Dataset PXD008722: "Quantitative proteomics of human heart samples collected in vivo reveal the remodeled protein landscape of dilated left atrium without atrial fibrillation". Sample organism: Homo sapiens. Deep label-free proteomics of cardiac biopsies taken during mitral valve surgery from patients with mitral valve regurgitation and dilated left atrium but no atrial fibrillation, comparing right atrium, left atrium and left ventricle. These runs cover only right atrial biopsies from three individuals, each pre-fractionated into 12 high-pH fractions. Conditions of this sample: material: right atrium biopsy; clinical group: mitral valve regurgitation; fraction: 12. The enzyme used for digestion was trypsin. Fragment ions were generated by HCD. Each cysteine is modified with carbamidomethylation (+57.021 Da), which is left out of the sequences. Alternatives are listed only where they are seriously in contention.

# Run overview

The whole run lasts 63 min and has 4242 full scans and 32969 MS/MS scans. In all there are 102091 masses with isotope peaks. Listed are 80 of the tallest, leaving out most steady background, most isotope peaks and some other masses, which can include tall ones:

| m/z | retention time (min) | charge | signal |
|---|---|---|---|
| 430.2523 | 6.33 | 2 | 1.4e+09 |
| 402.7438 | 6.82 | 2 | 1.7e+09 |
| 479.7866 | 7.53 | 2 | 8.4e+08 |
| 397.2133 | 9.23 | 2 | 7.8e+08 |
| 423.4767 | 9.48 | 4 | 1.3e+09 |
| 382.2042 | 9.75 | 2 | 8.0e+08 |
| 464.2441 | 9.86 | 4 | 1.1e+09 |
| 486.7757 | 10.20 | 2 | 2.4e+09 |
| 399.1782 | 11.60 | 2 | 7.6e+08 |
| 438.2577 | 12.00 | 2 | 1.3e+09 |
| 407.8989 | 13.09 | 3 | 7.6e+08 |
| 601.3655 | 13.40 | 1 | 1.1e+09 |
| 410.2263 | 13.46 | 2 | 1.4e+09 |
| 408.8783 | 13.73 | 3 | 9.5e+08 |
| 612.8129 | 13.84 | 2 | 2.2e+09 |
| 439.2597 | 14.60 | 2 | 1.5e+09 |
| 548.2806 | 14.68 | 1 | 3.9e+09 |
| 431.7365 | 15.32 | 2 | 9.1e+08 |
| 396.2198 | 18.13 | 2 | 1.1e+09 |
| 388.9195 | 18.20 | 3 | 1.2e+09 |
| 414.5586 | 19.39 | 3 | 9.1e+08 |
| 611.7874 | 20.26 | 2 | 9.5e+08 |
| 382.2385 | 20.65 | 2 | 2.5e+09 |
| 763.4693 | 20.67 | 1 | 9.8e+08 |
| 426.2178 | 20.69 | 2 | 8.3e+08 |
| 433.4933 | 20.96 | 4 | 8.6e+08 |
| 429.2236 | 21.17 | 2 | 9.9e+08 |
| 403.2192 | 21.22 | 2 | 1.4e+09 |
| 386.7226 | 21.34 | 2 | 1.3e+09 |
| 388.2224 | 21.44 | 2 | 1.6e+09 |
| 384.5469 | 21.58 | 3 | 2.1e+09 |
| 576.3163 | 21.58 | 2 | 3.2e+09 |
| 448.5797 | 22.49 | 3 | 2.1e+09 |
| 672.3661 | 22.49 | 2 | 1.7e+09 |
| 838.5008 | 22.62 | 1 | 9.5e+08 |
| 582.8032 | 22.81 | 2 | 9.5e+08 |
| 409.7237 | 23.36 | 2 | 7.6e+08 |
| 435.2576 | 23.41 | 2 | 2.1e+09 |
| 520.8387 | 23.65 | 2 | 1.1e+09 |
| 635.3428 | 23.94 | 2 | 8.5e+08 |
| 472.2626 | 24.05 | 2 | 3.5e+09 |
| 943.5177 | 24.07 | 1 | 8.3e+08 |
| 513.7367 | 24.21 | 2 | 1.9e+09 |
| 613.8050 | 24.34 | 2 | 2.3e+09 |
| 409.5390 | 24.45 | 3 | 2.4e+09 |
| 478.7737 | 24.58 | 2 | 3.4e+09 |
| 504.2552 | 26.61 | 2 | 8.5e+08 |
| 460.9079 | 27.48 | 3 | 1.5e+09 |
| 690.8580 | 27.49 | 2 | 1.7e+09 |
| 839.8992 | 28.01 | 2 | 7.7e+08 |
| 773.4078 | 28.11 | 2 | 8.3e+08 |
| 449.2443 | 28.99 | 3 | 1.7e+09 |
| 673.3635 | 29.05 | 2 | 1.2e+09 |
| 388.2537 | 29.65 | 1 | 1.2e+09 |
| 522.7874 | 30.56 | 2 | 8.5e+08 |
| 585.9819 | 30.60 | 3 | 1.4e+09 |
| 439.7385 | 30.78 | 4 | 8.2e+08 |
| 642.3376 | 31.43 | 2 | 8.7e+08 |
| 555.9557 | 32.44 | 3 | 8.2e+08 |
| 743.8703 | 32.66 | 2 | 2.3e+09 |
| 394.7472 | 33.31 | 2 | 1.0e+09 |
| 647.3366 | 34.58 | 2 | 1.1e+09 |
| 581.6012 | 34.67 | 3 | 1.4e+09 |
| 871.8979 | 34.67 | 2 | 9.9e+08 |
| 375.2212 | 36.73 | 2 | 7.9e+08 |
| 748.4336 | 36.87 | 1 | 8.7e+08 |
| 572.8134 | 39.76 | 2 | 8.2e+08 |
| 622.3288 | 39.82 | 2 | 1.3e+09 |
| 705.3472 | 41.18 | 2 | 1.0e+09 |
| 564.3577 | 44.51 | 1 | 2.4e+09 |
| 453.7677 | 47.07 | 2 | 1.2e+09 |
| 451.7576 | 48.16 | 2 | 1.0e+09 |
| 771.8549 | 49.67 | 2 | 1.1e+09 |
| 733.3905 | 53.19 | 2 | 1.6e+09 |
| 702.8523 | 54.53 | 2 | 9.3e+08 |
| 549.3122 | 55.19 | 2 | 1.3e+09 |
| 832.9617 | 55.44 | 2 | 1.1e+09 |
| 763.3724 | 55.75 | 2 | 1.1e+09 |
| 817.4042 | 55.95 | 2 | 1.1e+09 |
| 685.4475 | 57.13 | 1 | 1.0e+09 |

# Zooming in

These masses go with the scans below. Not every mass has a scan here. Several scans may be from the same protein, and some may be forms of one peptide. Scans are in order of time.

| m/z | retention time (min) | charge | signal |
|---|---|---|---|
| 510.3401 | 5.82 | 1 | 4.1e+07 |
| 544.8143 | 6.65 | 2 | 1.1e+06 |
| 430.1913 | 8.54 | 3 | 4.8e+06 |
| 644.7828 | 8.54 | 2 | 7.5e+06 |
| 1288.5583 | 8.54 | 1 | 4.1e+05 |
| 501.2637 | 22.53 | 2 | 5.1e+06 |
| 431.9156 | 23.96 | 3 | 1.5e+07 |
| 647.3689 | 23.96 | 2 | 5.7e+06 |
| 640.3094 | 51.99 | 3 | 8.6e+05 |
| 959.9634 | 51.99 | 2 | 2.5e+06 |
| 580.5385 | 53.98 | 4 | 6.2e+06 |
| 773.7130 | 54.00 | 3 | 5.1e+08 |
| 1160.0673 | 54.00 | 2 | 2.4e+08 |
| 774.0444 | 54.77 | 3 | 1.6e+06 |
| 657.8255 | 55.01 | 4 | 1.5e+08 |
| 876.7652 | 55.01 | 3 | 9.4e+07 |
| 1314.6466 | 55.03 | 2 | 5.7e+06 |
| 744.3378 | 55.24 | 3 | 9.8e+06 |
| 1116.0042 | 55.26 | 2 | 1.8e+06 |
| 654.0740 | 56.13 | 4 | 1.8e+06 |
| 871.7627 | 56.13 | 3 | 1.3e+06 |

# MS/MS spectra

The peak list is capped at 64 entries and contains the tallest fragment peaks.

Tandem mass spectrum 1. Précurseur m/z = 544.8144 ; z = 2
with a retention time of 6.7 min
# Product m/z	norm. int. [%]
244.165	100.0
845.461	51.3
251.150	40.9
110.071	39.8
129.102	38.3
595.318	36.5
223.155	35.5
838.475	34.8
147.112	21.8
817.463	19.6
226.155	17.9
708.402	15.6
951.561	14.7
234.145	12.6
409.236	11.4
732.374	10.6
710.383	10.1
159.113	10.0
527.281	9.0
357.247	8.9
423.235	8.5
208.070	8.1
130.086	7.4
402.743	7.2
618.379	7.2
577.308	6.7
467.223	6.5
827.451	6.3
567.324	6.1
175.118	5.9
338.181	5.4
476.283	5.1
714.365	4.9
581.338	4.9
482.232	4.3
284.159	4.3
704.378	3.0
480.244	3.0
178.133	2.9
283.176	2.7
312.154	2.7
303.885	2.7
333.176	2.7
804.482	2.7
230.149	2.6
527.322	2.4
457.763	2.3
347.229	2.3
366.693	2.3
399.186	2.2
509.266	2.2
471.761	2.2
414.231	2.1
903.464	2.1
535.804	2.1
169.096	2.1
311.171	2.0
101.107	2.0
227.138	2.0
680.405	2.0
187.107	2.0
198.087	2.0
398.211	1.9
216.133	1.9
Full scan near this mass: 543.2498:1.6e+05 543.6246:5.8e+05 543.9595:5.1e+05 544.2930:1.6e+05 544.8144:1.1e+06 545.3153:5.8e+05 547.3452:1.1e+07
Peak labels: 147.112 is y1, 244.165 is y2, 357.247 is y3, 581.338 is y5, 710.383 is y6, 838.475 is y7, 951.561 is y8, 476.283 is y8++, 251.150 is b2, 595.318 is b5, 732.374 is b6, 366.693 is b6++, 845.461 is b7, 423.235 is b7++, 471.761 is b8++, 129.102 is y1-H2O, 130.086 is y1-NH3, 226.155 is y2-H2O, 227.138 is y2-NH3, 577.308 is b5-H2O, 714.365 is b6-H2O, 827.451 is b7-H2O, 414.231 is b7-H2O++, 223.155 is a2, 567.324 is a5, 704.378 is a6, 817.463 is a7, 535.804 is parent-H2O++, 338.181 is int SHL, 467.223 is int ESHL, 482.232 is int KESH, 101.107 is immonium K, 110.071 is immonium H
Peptide matches:
1. HLKESHLPK, near certain
Protein: BRO1 domain-containing protein BROX (BROX, Q5VW32)

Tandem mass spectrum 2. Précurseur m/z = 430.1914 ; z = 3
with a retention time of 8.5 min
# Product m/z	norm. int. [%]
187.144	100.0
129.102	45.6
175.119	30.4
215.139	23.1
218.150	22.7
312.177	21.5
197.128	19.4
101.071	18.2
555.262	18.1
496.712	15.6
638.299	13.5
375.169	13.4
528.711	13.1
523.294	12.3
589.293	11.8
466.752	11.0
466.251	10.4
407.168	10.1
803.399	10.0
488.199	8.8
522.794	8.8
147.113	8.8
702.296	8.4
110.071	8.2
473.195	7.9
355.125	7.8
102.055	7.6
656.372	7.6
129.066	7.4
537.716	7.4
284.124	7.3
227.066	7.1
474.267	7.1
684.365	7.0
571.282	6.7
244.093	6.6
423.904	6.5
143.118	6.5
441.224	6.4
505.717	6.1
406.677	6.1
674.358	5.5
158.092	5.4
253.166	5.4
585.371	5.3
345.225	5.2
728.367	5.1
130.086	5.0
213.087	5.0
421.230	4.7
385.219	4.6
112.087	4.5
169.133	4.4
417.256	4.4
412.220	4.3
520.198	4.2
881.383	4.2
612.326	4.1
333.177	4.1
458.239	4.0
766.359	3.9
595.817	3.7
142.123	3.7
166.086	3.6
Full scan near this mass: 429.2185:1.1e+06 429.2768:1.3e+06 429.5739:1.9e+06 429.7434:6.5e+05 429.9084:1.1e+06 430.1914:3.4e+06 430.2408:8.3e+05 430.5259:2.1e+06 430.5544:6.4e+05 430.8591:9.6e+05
Peak labels: 175.119 is y1, 312.177 is y2, 441.224 is y3, 555.262 is y4, 702.296 is y5, 473.195 is y7++, 537.716 is y8++, 215.139 is b2, 158.092 is y1-NH3, 638.299 is y5-CH4SO, 766.359 is y6-CH4SO, 406.677 is y6-H2O++, 407.168 is y6-NH3++, 881.383 is y7-CH4SO, 505.717 is y8-CH4SO++, 528.711 is y8-H2O++, 197.128 is b2-H2O, 187.144 is a2, 244.093 is int DQ, 101.071 is immonium Q, 102.055 is immonium E, 110.071 is immonium H, 112.087 is immonium R-NH3
Peptide matches:
1. TLEDQM(+15.99)NEHR, near certain
Protein: Myosin-7 (MYH7, P12883)

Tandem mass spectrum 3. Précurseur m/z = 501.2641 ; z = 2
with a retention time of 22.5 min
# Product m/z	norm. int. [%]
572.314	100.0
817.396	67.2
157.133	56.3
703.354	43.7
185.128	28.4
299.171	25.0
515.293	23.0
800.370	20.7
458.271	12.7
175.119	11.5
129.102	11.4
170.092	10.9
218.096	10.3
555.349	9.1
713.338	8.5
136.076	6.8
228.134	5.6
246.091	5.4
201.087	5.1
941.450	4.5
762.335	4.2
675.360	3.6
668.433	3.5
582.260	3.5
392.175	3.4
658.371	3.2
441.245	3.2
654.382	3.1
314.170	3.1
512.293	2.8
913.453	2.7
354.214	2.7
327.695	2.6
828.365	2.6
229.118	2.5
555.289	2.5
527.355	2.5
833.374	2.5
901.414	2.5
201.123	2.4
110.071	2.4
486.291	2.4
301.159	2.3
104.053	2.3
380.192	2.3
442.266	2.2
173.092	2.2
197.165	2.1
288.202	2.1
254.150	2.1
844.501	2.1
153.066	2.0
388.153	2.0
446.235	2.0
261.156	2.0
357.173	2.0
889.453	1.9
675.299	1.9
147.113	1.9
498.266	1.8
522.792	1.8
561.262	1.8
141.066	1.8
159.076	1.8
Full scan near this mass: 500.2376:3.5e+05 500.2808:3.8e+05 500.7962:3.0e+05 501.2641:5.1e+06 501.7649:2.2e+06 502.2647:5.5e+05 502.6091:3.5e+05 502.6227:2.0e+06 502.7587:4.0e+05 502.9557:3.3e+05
Peak labels: 175.119 is y1, 458.271 is y4, 515.293 is y5, 572.314 is y6, 703.354 is y7, 817.396 is y8, 185.128 is b2, 299.171 is b3, 441.245 is y4-NH3, 498.266 is y5-NH3, 555.289 is y6-NH3, 800.370 is y8-NH3, 913.453 is y9-NH3, 157.133 is a2, 218.096 is int NM-CO, 228.134 is int LN, 246.091 is int NM, 104.053 is immonium M
Peptide matches:
1. ALNMGGPSVR, near certain
Protein: Fibronectin type III and SPRY domain-containing protein 2 (FSD2, A1L4K1)

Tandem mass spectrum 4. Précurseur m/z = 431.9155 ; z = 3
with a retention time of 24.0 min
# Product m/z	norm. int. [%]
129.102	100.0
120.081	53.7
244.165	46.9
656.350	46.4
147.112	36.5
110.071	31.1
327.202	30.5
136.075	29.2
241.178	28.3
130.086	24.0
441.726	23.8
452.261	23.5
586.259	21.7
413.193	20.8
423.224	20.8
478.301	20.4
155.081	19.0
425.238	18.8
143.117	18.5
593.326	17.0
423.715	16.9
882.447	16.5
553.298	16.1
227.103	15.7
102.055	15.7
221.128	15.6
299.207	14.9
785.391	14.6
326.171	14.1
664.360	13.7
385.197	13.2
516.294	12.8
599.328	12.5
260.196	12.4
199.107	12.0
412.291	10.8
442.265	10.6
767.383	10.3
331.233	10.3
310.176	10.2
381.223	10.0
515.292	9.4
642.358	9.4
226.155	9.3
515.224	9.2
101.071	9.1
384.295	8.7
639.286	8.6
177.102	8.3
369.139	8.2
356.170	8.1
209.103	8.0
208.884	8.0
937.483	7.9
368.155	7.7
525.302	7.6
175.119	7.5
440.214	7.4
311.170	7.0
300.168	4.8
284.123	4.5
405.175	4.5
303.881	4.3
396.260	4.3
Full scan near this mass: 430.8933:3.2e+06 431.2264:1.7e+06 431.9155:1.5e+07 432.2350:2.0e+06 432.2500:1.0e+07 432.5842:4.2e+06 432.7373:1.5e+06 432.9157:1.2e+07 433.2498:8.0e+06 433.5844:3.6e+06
Peak labels: 147.112 is y1, 244.165 is y2, 381.223 is y3, 452.261 is y4, 599.328 is y5, 300.168 is y5++, 656.350 is y6, 785.391 is y7, 882.447 is y8, 441.726 is y8++, 299.207 is b3, 412.291 is b4, 129.102 is y1-H2O, 130.086 is y1-NH3, 226.155 is y2-H2O, 767.383 is y7-H2O, 384.295 is a4, 284.123 is int PEG, 356.170 is int FAH, 396.260 is int KGLP, 405.175 is int EGFA, 413.193 is int GFAH, 639.286 is int PEGFAH, 102.055 is immonium E, 110.071 is immonium H, 120.081 is immonium F
Peptide matches:
1. IKGLPEGFAHPK, near certain
Protein: Sulfide:quinone oxidoreductase, mitochondrial (SQOR, Q9Y6N5)

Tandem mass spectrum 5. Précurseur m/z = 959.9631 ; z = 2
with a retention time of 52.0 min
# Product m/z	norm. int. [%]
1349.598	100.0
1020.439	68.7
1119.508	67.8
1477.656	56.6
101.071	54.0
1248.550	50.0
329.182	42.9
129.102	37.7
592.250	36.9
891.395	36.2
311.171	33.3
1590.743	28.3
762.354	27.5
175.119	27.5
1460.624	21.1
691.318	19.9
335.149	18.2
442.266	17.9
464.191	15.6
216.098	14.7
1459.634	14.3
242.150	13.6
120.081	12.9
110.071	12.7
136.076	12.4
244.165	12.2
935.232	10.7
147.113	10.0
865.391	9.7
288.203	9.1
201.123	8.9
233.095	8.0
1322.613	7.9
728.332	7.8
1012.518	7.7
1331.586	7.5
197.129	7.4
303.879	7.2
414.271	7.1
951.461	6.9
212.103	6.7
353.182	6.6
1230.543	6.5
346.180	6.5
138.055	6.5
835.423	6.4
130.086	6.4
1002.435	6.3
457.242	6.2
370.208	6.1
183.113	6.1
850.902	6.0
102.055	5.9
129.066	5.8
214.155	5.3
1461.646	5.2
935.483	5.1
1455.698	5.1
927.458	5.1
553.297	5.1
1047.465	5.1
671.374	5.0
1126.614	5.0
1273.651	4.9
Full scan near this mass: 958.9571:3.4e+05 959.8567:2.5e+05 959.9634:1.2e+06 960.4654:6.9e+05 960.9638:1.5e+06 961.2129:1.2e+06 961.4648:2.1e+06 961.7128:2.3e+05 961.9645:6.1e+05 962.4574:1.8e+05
Peak labels: 175.119 is y1, 335.149 is y2, 464.191 is y3, 592.250 is y4, 691.318 is y5, 762.354 is y6, 891.395 is y7, 1020.439 is y8, 1119.508 is y9, 1248.550 is y10, 1349.598 is y11, 1477.656 is y12, 1590.743 is y13, 201.123 is b2, 329.182 is b3, 442.266 is b4, 671.374 is b6, 1002.435 is y8-H2O, 1230.543 is y10-H2O, 1331.586 is y11-H2O, 1459.634 is y12-H2O, 1460.624 is y12-NH3, 850.902 is y14-H2O++, 183.113 is b2-H2O, 311.171 is b3-H2O, 553.297 is b5-NH3, 414.271 is a4, 214.155 is int QL-CO, 216.098 is int SQ, 242.150 is int QL, 370.208 is int QLQ, 457.242 is int SQLQ, 101.071 is immonium Q, 102.055 is immonium E
Peptide matches:
1. LSQLQTEVEEAVQECR, near certain
Protein: Myosin-7 (MYH7, P12883)

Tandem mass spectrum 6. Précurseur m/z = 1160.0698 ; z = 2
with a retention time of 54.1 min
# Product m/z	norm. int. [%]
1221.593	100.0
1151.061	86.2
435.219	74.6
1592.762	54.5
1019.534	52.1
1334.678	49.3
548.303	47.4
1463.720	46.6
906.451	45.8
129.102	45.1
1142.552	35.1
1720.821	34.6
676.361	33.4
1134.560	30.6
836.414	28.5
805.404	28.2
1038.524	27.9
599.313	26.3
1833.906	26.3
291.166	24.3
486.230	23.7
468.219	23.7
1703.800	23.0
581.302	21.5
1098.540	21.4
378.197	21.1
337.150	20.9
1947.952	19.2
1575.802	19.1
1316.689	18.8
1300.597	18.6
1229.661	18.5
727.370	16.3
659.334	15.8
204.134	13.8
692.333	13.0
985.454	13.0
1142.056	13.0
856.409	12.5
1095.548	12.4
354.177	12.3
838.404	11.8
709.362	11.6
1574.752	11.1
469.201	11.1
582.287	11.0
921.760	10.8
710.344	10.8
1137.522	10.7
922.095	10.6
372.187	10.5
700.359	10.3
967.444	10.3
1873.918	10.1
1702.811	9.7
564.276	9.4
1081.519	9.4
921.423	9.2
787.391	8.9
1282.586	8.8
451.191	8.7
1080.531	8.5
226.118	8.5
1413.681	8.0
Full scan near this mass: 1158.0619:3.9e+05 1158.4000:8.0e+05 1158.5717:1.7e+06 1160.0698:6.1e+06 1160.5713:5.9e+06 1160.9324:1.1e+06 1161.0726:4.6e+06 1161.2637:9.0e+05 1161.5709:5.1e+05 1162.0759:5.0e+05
Peak labels: 204.134 is y2, 291.166 is y3, 378.197 is y4, 435.219 is y5, 548.303 is y6, 676.361 is y7, 805.404 is y8, 906.451 is y9, 1019.534 is y10, 1134.560 is y11, 1221.593 is y12, 1334.678 is y13, 1463.720 is y14, 1592.762 is y15, 1720.821 is y16, 1833.906 is y17, 1947.952 is y18, 1038.524 is y19++, 1095.548 is y20++, 372.187 is b3, 486.230 is b4, 599.313 is b5, 727.370 is b6, 856.409 is b7, 985.454 is b8, 1098.540 is b9, 1300.597 is b11, 1413.681 is b12, 129.102 is y1-H2O, 659.334 is y7-NH3, 787.391 is y8-H2O, 1574.752 is y15-H2O, 1702.811 is y16-H2O, 1703.800 is y16-NH3, 354.177 is b3-H2O, 468.219 is b4-H2O, 469.201 is b4-NH3, 581.302 is b5-H2O, 582.287 is b5-NH3, 709.362 is b6-H2O, 710.344 is b6-NH3, 838.404 is b7-H2O, 967.444 is b8-H2O, 1080.531 is b9-H2O, 1081.519 is b9-NH3, 1282.586 is b11-H2O, 1151.061 is parent-H2O++
Peptide matches:
1. ENKNLQEEISDLTEQLGSSGK, near certain
Protein: Myosin-7 (MYH7, P12883)

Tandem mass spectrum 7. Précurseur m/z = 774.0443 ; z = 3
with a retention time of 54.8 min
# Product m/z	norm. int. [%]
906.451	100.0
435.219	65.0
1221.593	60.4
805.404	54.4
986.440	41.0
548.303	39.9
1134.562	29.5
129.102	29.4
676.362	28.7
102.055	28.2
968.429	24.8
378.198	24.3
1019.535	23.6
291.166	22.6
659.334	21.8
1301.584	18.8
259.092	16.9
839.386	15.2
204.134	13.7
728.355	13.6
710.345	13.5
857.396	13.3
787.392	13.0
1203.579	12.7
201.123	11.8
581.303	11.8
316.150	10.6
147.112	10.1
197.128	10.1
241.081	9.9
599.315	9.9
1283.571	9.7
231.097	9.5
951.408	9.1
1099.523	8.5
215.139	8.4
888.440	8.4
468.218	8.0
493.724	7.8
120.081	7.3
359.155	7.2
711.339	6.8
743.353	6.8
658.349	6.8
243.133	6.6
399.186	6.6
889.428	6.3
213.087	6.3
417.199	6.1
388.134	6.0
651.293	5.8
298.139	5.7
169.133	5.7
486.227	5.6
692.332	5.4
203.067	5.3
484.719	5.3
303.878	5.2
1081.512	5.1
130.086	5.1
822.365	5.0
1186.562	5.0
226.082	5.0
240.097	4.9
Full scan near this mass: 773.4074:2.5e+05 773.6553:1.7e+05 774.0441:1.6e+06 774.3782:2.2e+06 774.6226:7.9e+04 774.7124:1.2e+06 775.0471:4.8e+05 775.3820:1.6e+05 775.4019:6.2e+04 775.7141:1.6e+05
Relative to scan 6, this peptide measures about 0.99 Da heavier. Recurring here: that scan's y5, y6, y7, y8, y9, y10, y11 and y12. Moved by the same mass: scan 6's b6 to 728.355, b7 to 857.396, b8 to 986.440, b9 to 1099.523, b11 to 1301.584.
Peak labels: 147.112 is y1, 204.134 is y2, 291.166 is y3, 378.198 is y4, 435.219 is y5, 548.303 is y6, 676.362 is y7, 805.404 is y8, 906.451 is y9, 1019.535 is y10, 1134.562 is y11, 1221.593 is y12, 486.227 is b4, 599.315 is b5, 728.355 is b6, 857.396 is b7, 986.440 is b8, 493.724 is b8++, 1099.523 is b9, 1186.562 is b10, 1301.584 is b11, 651.293 is b11++, 129.102 is y1-H2O, 130.086 is y1-NH3, 658.349 is y7-H2O, 659.334 is y7-NH3, 787.392 is y8-H2O, 888.440 is y9-H2O, 889.428 is y9-NH3, 1203.579 is y12-H2O, 226.082 is b2-H2O, 468.218 is b4-H2O, 581.303 is b5-H2O, 710.345 is b6-H2O, 839.386 is b7-H2O, 968.429 is b8-H2O, 484.719 is b8-H2O++, 1081.512 is b9-H2O, 1283.571 is b11-H2O, 102.055 is a1, 197.128 is int LT-H2O, 201.123 is int IS, 203.067 is int SD, 213.087 is int TE-H2O, 215.139 is int LT, 231.097 is int TE, 241.081 is int Q(+0.98)E-H2O, 243.133 is int LQ(+0.98), 259.092 is int Q(+0.98)E, 298.139 is int ISD-H2O, 316.150 is int ISD, 359.155 is int TEQ, 388.134 is int Q(+0.98)EE, 417.199 is int SDLT
Peptide matches:
1. ENKNLQ(+0.98)EEISDLTEQLGSSGK, near certain
Protein: Myosin-7 (MYH7, P12883)

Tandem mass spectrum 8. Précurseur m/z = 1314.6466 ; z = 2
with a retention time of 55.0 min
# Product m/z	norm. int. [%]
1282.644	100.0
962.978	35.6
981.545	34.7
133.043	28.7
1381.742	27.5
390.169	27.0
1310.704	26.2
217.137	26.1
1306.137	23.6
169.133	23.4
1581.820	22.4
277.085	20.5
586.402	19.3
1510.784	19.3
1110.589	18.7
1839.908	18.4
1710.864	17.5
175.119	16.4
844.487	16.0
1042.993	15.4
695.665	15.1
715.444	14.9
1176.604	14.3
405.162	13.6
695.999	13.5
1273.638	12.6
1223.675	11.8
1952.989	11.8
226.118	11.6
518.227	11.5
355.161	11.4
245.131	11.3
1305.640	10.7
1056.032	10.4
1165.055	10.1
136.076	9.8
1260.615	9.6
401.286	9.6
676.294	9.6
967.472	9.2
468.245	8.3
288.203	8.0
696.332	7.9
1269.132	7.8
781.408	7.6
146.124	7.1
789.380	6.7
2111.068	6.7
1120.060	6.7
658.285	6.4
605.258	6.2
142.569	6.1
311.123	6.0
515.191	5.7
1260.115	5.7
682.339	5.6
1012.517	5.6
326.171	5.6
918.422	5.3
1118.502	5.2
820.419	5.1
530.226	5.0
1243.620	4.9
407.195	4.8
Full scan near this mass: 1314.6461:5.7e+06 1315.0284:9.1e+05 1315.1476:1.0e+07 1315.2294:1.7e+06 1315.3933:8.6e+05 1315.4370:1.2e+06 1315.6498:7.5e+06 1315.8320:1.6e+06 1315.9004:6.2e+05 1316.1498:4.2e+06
Peak labels: 175.119 is y1, 288.203 is y2, 401.286 is y3, 586.402 is y5, 715.444 is y6, 844.487 is y7, 981.545 is y8, 1110.589 is y9, 1223.675 is y10, 1310.704 is y11, 1381.742 is y12, 1510.784 is y13, 1581.820 is y14, 1710.864 is y15, 1839.908 is y16, 1952.989 is y17, 1012.517 is y18++, 2111.068 is y19, 1056.032 is y19++, 1120.060 is y20++, 1176.604 is y21++, 277.085 is b2, 390.169 is b3, 518.227 is b4, 605.258 is b5, 676.294 is b6, 789.380 is b7, 918.422 is b8, 1118.502 is b10, 326.171 is b3-CH4SO, 658.285 is b6-H2O, 1282.644 is parent-CH4SO++, 1305.640 is parent-H2O++, 1306.137 is parent-NH3++
Peptide matches:
1. M(+15.99)ELQSALEEAEASLEHEEGKILR, near certain
Protein: Myosin-7 (MYH7, P12883)

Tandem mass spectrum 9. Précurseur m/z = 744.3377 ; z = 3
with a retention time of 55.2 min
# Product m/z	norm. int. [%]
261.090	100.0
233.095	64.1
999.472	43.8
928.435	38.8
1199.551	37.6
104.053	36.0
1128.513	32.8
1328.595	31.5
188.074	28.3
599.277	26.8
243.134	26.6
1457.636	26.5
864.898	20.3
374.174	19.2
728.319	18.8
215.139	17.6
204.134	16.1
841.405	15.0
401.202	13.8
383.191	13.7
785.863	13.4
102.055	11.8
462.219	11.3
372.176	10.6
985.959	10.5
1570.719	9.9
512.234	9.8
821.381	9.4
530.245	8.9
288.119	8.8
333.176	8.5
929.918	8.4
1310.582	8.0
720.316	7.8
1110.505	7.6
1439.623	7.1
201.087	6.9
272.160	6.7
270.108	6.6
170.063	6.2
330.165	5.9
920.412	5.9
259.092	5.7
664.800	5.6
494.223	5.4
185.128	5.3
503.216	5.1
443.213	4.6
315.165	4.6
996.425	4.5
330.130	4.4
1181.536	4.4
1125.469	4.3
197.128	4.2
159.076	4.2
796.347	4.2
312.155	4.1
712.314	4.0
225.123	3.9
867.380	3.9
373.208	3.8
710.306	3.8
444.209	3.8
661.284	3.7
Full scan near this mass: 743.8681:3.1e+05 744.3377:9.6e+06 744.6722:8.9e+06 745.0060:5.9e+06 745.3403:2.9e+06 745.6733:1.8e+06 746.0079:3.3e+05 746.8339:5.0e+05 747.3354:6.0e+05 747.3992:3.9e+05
Peak labels: 204.134 is y2, 333.176 is y3, 462.219 is y4, 599.277 is y5, 728.319 is y6, 841.405 is y7, 928.435 is y8, 999.472 is y9, 1128.513 is y10, 1199.551 is y11, 1328.595 is y12, 664.800 is y12++, 1457.636 is y13, 1570.719 is y14, 785.863 is y14++, 821.381 is y15++, 864.898 is y16++, 985.959 is y18++, 261.090 is b2, 374.174 is b3, 503.216 is b4, 661.284 is b6, 315.165 is y3-H2O, 444.209 is y4-H2O, 710.306 is y6-H2O, 1110.505 is y10-H2O, 1181.536 is y11-H2O, 1310.582 is y12-H2O, 1439.623 is y13-H2O, 720.316 is y13-H2O++, 920.412 is y17-H2O++, 233.095 is a2, 159.076 is int SA, 185.128 is int AL, 201.087 is int EA, 215.139 is int EL-CO, 225.123 is int EL-H2O, 243.134 is int EL, 259.092 is int EE, 270.108 is int Q(+0.98)SA-H2O, 272.160 is int SAL, 288.119 is int Q(+0.98)SA, 312.155 is int LQ(+0.98)S-H2O, 330.130 is int EEA, 330.165 is int LQ(+0.98)S, 372.176 is int ELQ(+0.98), 401.202 is int LQ(+0.98)SA, 443.213 is int ALEE, 102.055 is immonium E, 104.053 is immonium M
Peptide matches:
1. MELQ(+0.98)SALEEAEASLEHEEGK, near certain
Protein: Myosin-7 (MYH7, P12883)

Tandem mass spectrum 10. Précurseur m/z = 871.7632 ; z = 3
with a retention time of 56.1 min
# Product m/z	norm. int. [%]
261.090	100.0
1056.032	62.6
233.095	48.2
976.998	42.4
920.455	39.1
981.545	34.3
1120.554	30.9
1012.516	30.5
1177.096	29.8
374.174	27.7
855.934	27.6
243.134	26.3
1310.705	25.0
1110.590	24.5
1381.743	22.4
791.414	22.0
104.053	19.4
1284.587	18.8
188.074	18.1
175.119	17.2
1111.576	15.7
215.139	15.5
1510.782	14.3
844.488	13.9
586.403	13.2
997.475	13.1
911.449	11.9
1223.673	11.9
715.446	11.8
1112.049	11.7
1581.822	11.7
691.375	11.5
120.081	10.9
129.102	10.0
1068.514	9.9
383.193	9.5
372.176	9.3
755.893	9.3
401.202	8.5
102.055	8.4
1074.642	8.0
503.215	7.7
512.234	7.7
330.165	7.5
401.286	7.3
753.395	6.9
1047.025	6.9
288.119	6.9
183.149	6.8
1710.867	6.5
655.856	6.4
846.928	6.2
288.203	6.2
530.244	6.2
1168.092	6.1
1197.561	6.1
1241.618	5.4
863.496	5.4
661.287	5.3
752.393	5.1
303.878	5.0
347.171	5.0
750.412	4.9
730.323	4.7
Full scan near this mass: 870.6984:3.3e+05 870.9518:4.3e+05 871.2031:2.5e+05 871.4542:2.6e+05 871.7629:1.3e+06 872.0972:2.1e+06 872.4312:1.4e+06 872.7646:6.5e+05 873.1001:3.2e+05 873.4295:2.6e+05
Compared with scan 9, this peptide measures about 382.28 Da heavier. Shared peaks include that scan's b2, b3, b4 and b6. Shifted by that mass: that scan's y2 to 586.403 (y5 here), y3 to 715.446 (y6 here), y4 to 844.488 (y7 here), y5 to 981.545 (y8 here), y6 to 1110.590 (y9 here).
Peak labels: 175.119 is y1, 288.203 is y2, 401.286 is y3, 586.403 is y5, 715.446 is y6, 844.488 is y7, 981.545 is y8, 1110.590 is y9, 1223.673 is y10, 1310.705 is y11, 655.856 is y11++, 1381.743 is y12, 691.375 is y12++, 1510.782 is y13, 755.893 is y13++, 1581.822 is y14, 791.414 is y14++, 1710.867 is y15, 855.934 is y15++, 920.455 is y16++, 976.998 is y17++, 1012.516 is y18++, 1056.032 is y19++, 1120.554 is y20++, 1177.096 is y21++, 1241.618 is y22++, 261.090 is b2, 374.174 is b3, 503.215 is b4, 661.287 is b6, 846.928 is y15-H2O++, 911.449 is y16-H2O++, 1047.025 is y19-H2O++, 1112.049 is y20-NH3++, 1168.092 is y21-H2O++, 233.095 is a2, 215.139 is int EL-CO, 243.134 is int EL, 288.119 is int Q(+0.98)SA, 330.165 is int LQ(+0.98)S, 372.176 is int ELQ(+0.98), 401.202 is int LQ(+0.98)SA, 102.055 is immonium E, 104.053 is immonium M
Peptide matches:
1. MELQ(+0.98)SALEEAEASLEHEEGKILR, near certain
Protein: Myosin-7 (MYH7, P12883)

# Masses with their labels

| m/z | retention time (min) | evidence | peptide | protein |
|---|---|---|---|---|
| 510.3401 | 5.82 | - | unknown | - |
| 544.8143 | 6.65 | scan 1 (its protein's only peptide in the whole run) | HLKESHLPK | BROX (rests on one peptide) |
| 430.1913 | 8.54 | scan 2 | TLEDQM(+15.99)NEHR | MYH7 |
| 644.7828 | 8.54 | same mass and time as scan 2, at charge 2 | TLEDQM(+15.99)NEHR | MYH7 |
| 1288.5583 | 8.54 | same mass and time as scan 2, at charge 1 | TLEDQM(+15.99)NEHR | MYH7 |
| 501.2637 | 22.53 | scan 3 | ALNMGGPSVR | FSD2 |
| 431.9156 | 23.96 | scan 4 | IKGLPEGFAHPK | SQOR |
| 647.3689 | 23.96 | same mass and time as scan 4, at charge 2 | IKGLPEGFAHPK | SQOR |
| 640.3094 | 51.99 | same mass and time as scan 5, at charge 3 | LSQLQTEVEEAVQECR | MYH7 |
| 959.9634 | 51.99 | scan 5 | LSQLQTEVEEAVQECR | MYH7 |
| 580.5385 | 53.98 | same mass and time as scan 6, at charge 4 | ENKNLQEEISDLTEQLGSSGK | MYH7 |
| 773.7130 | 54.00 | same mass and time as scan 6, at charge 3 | ENKNLQEEISDLTEQLGSSGK | MYH7 |
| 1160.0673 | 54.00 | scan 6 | ENKNLQEEISDLTEQLGSSGK | MYH7 |
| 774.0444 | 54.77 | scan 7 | ENKNLQ(+0.98)EEISDLTEQLGSSGK | MYH7 |
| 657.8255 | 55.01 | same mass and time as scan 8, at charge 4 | M(+15.99)ELQSALEEAEASLEHEEGKILR | MYH7 |
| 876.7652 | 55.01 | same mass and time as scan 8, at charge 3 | M(+15.99)ELQSALEEAEASLEHEEGKILR | MYH7 |
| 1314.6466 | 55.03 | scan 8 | M(+15.99)ELQSALEEAEASLEHEEGKILR | MYH7 |
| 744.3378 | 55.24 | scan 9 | MELQ(+0.98)SALEEAEASLEHEEGK | MYH7 |
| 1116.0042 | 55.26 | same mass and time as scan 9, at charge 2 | MELQ(+0.98)SALEEAEASLEHEEGK | MYH7 |
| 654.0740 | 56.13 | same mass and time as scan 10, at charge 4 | MELQ(+0.98)SALEEAEASLEHEEGKILR | MYH7 |
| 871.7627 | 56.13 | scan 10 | MELQ(+0.98)SALEEAEASLEHEEGKILR | MYH7 |

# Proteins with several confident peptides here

- Scans 2, 5, 6, 7, 8, 9 and 10: 5 peptides of Myosin-7 (MYH7, P12883). These scans cover residues 1251-1260, 1501-1521, 1538-1560 and 1734-1749 of its 1935 residues.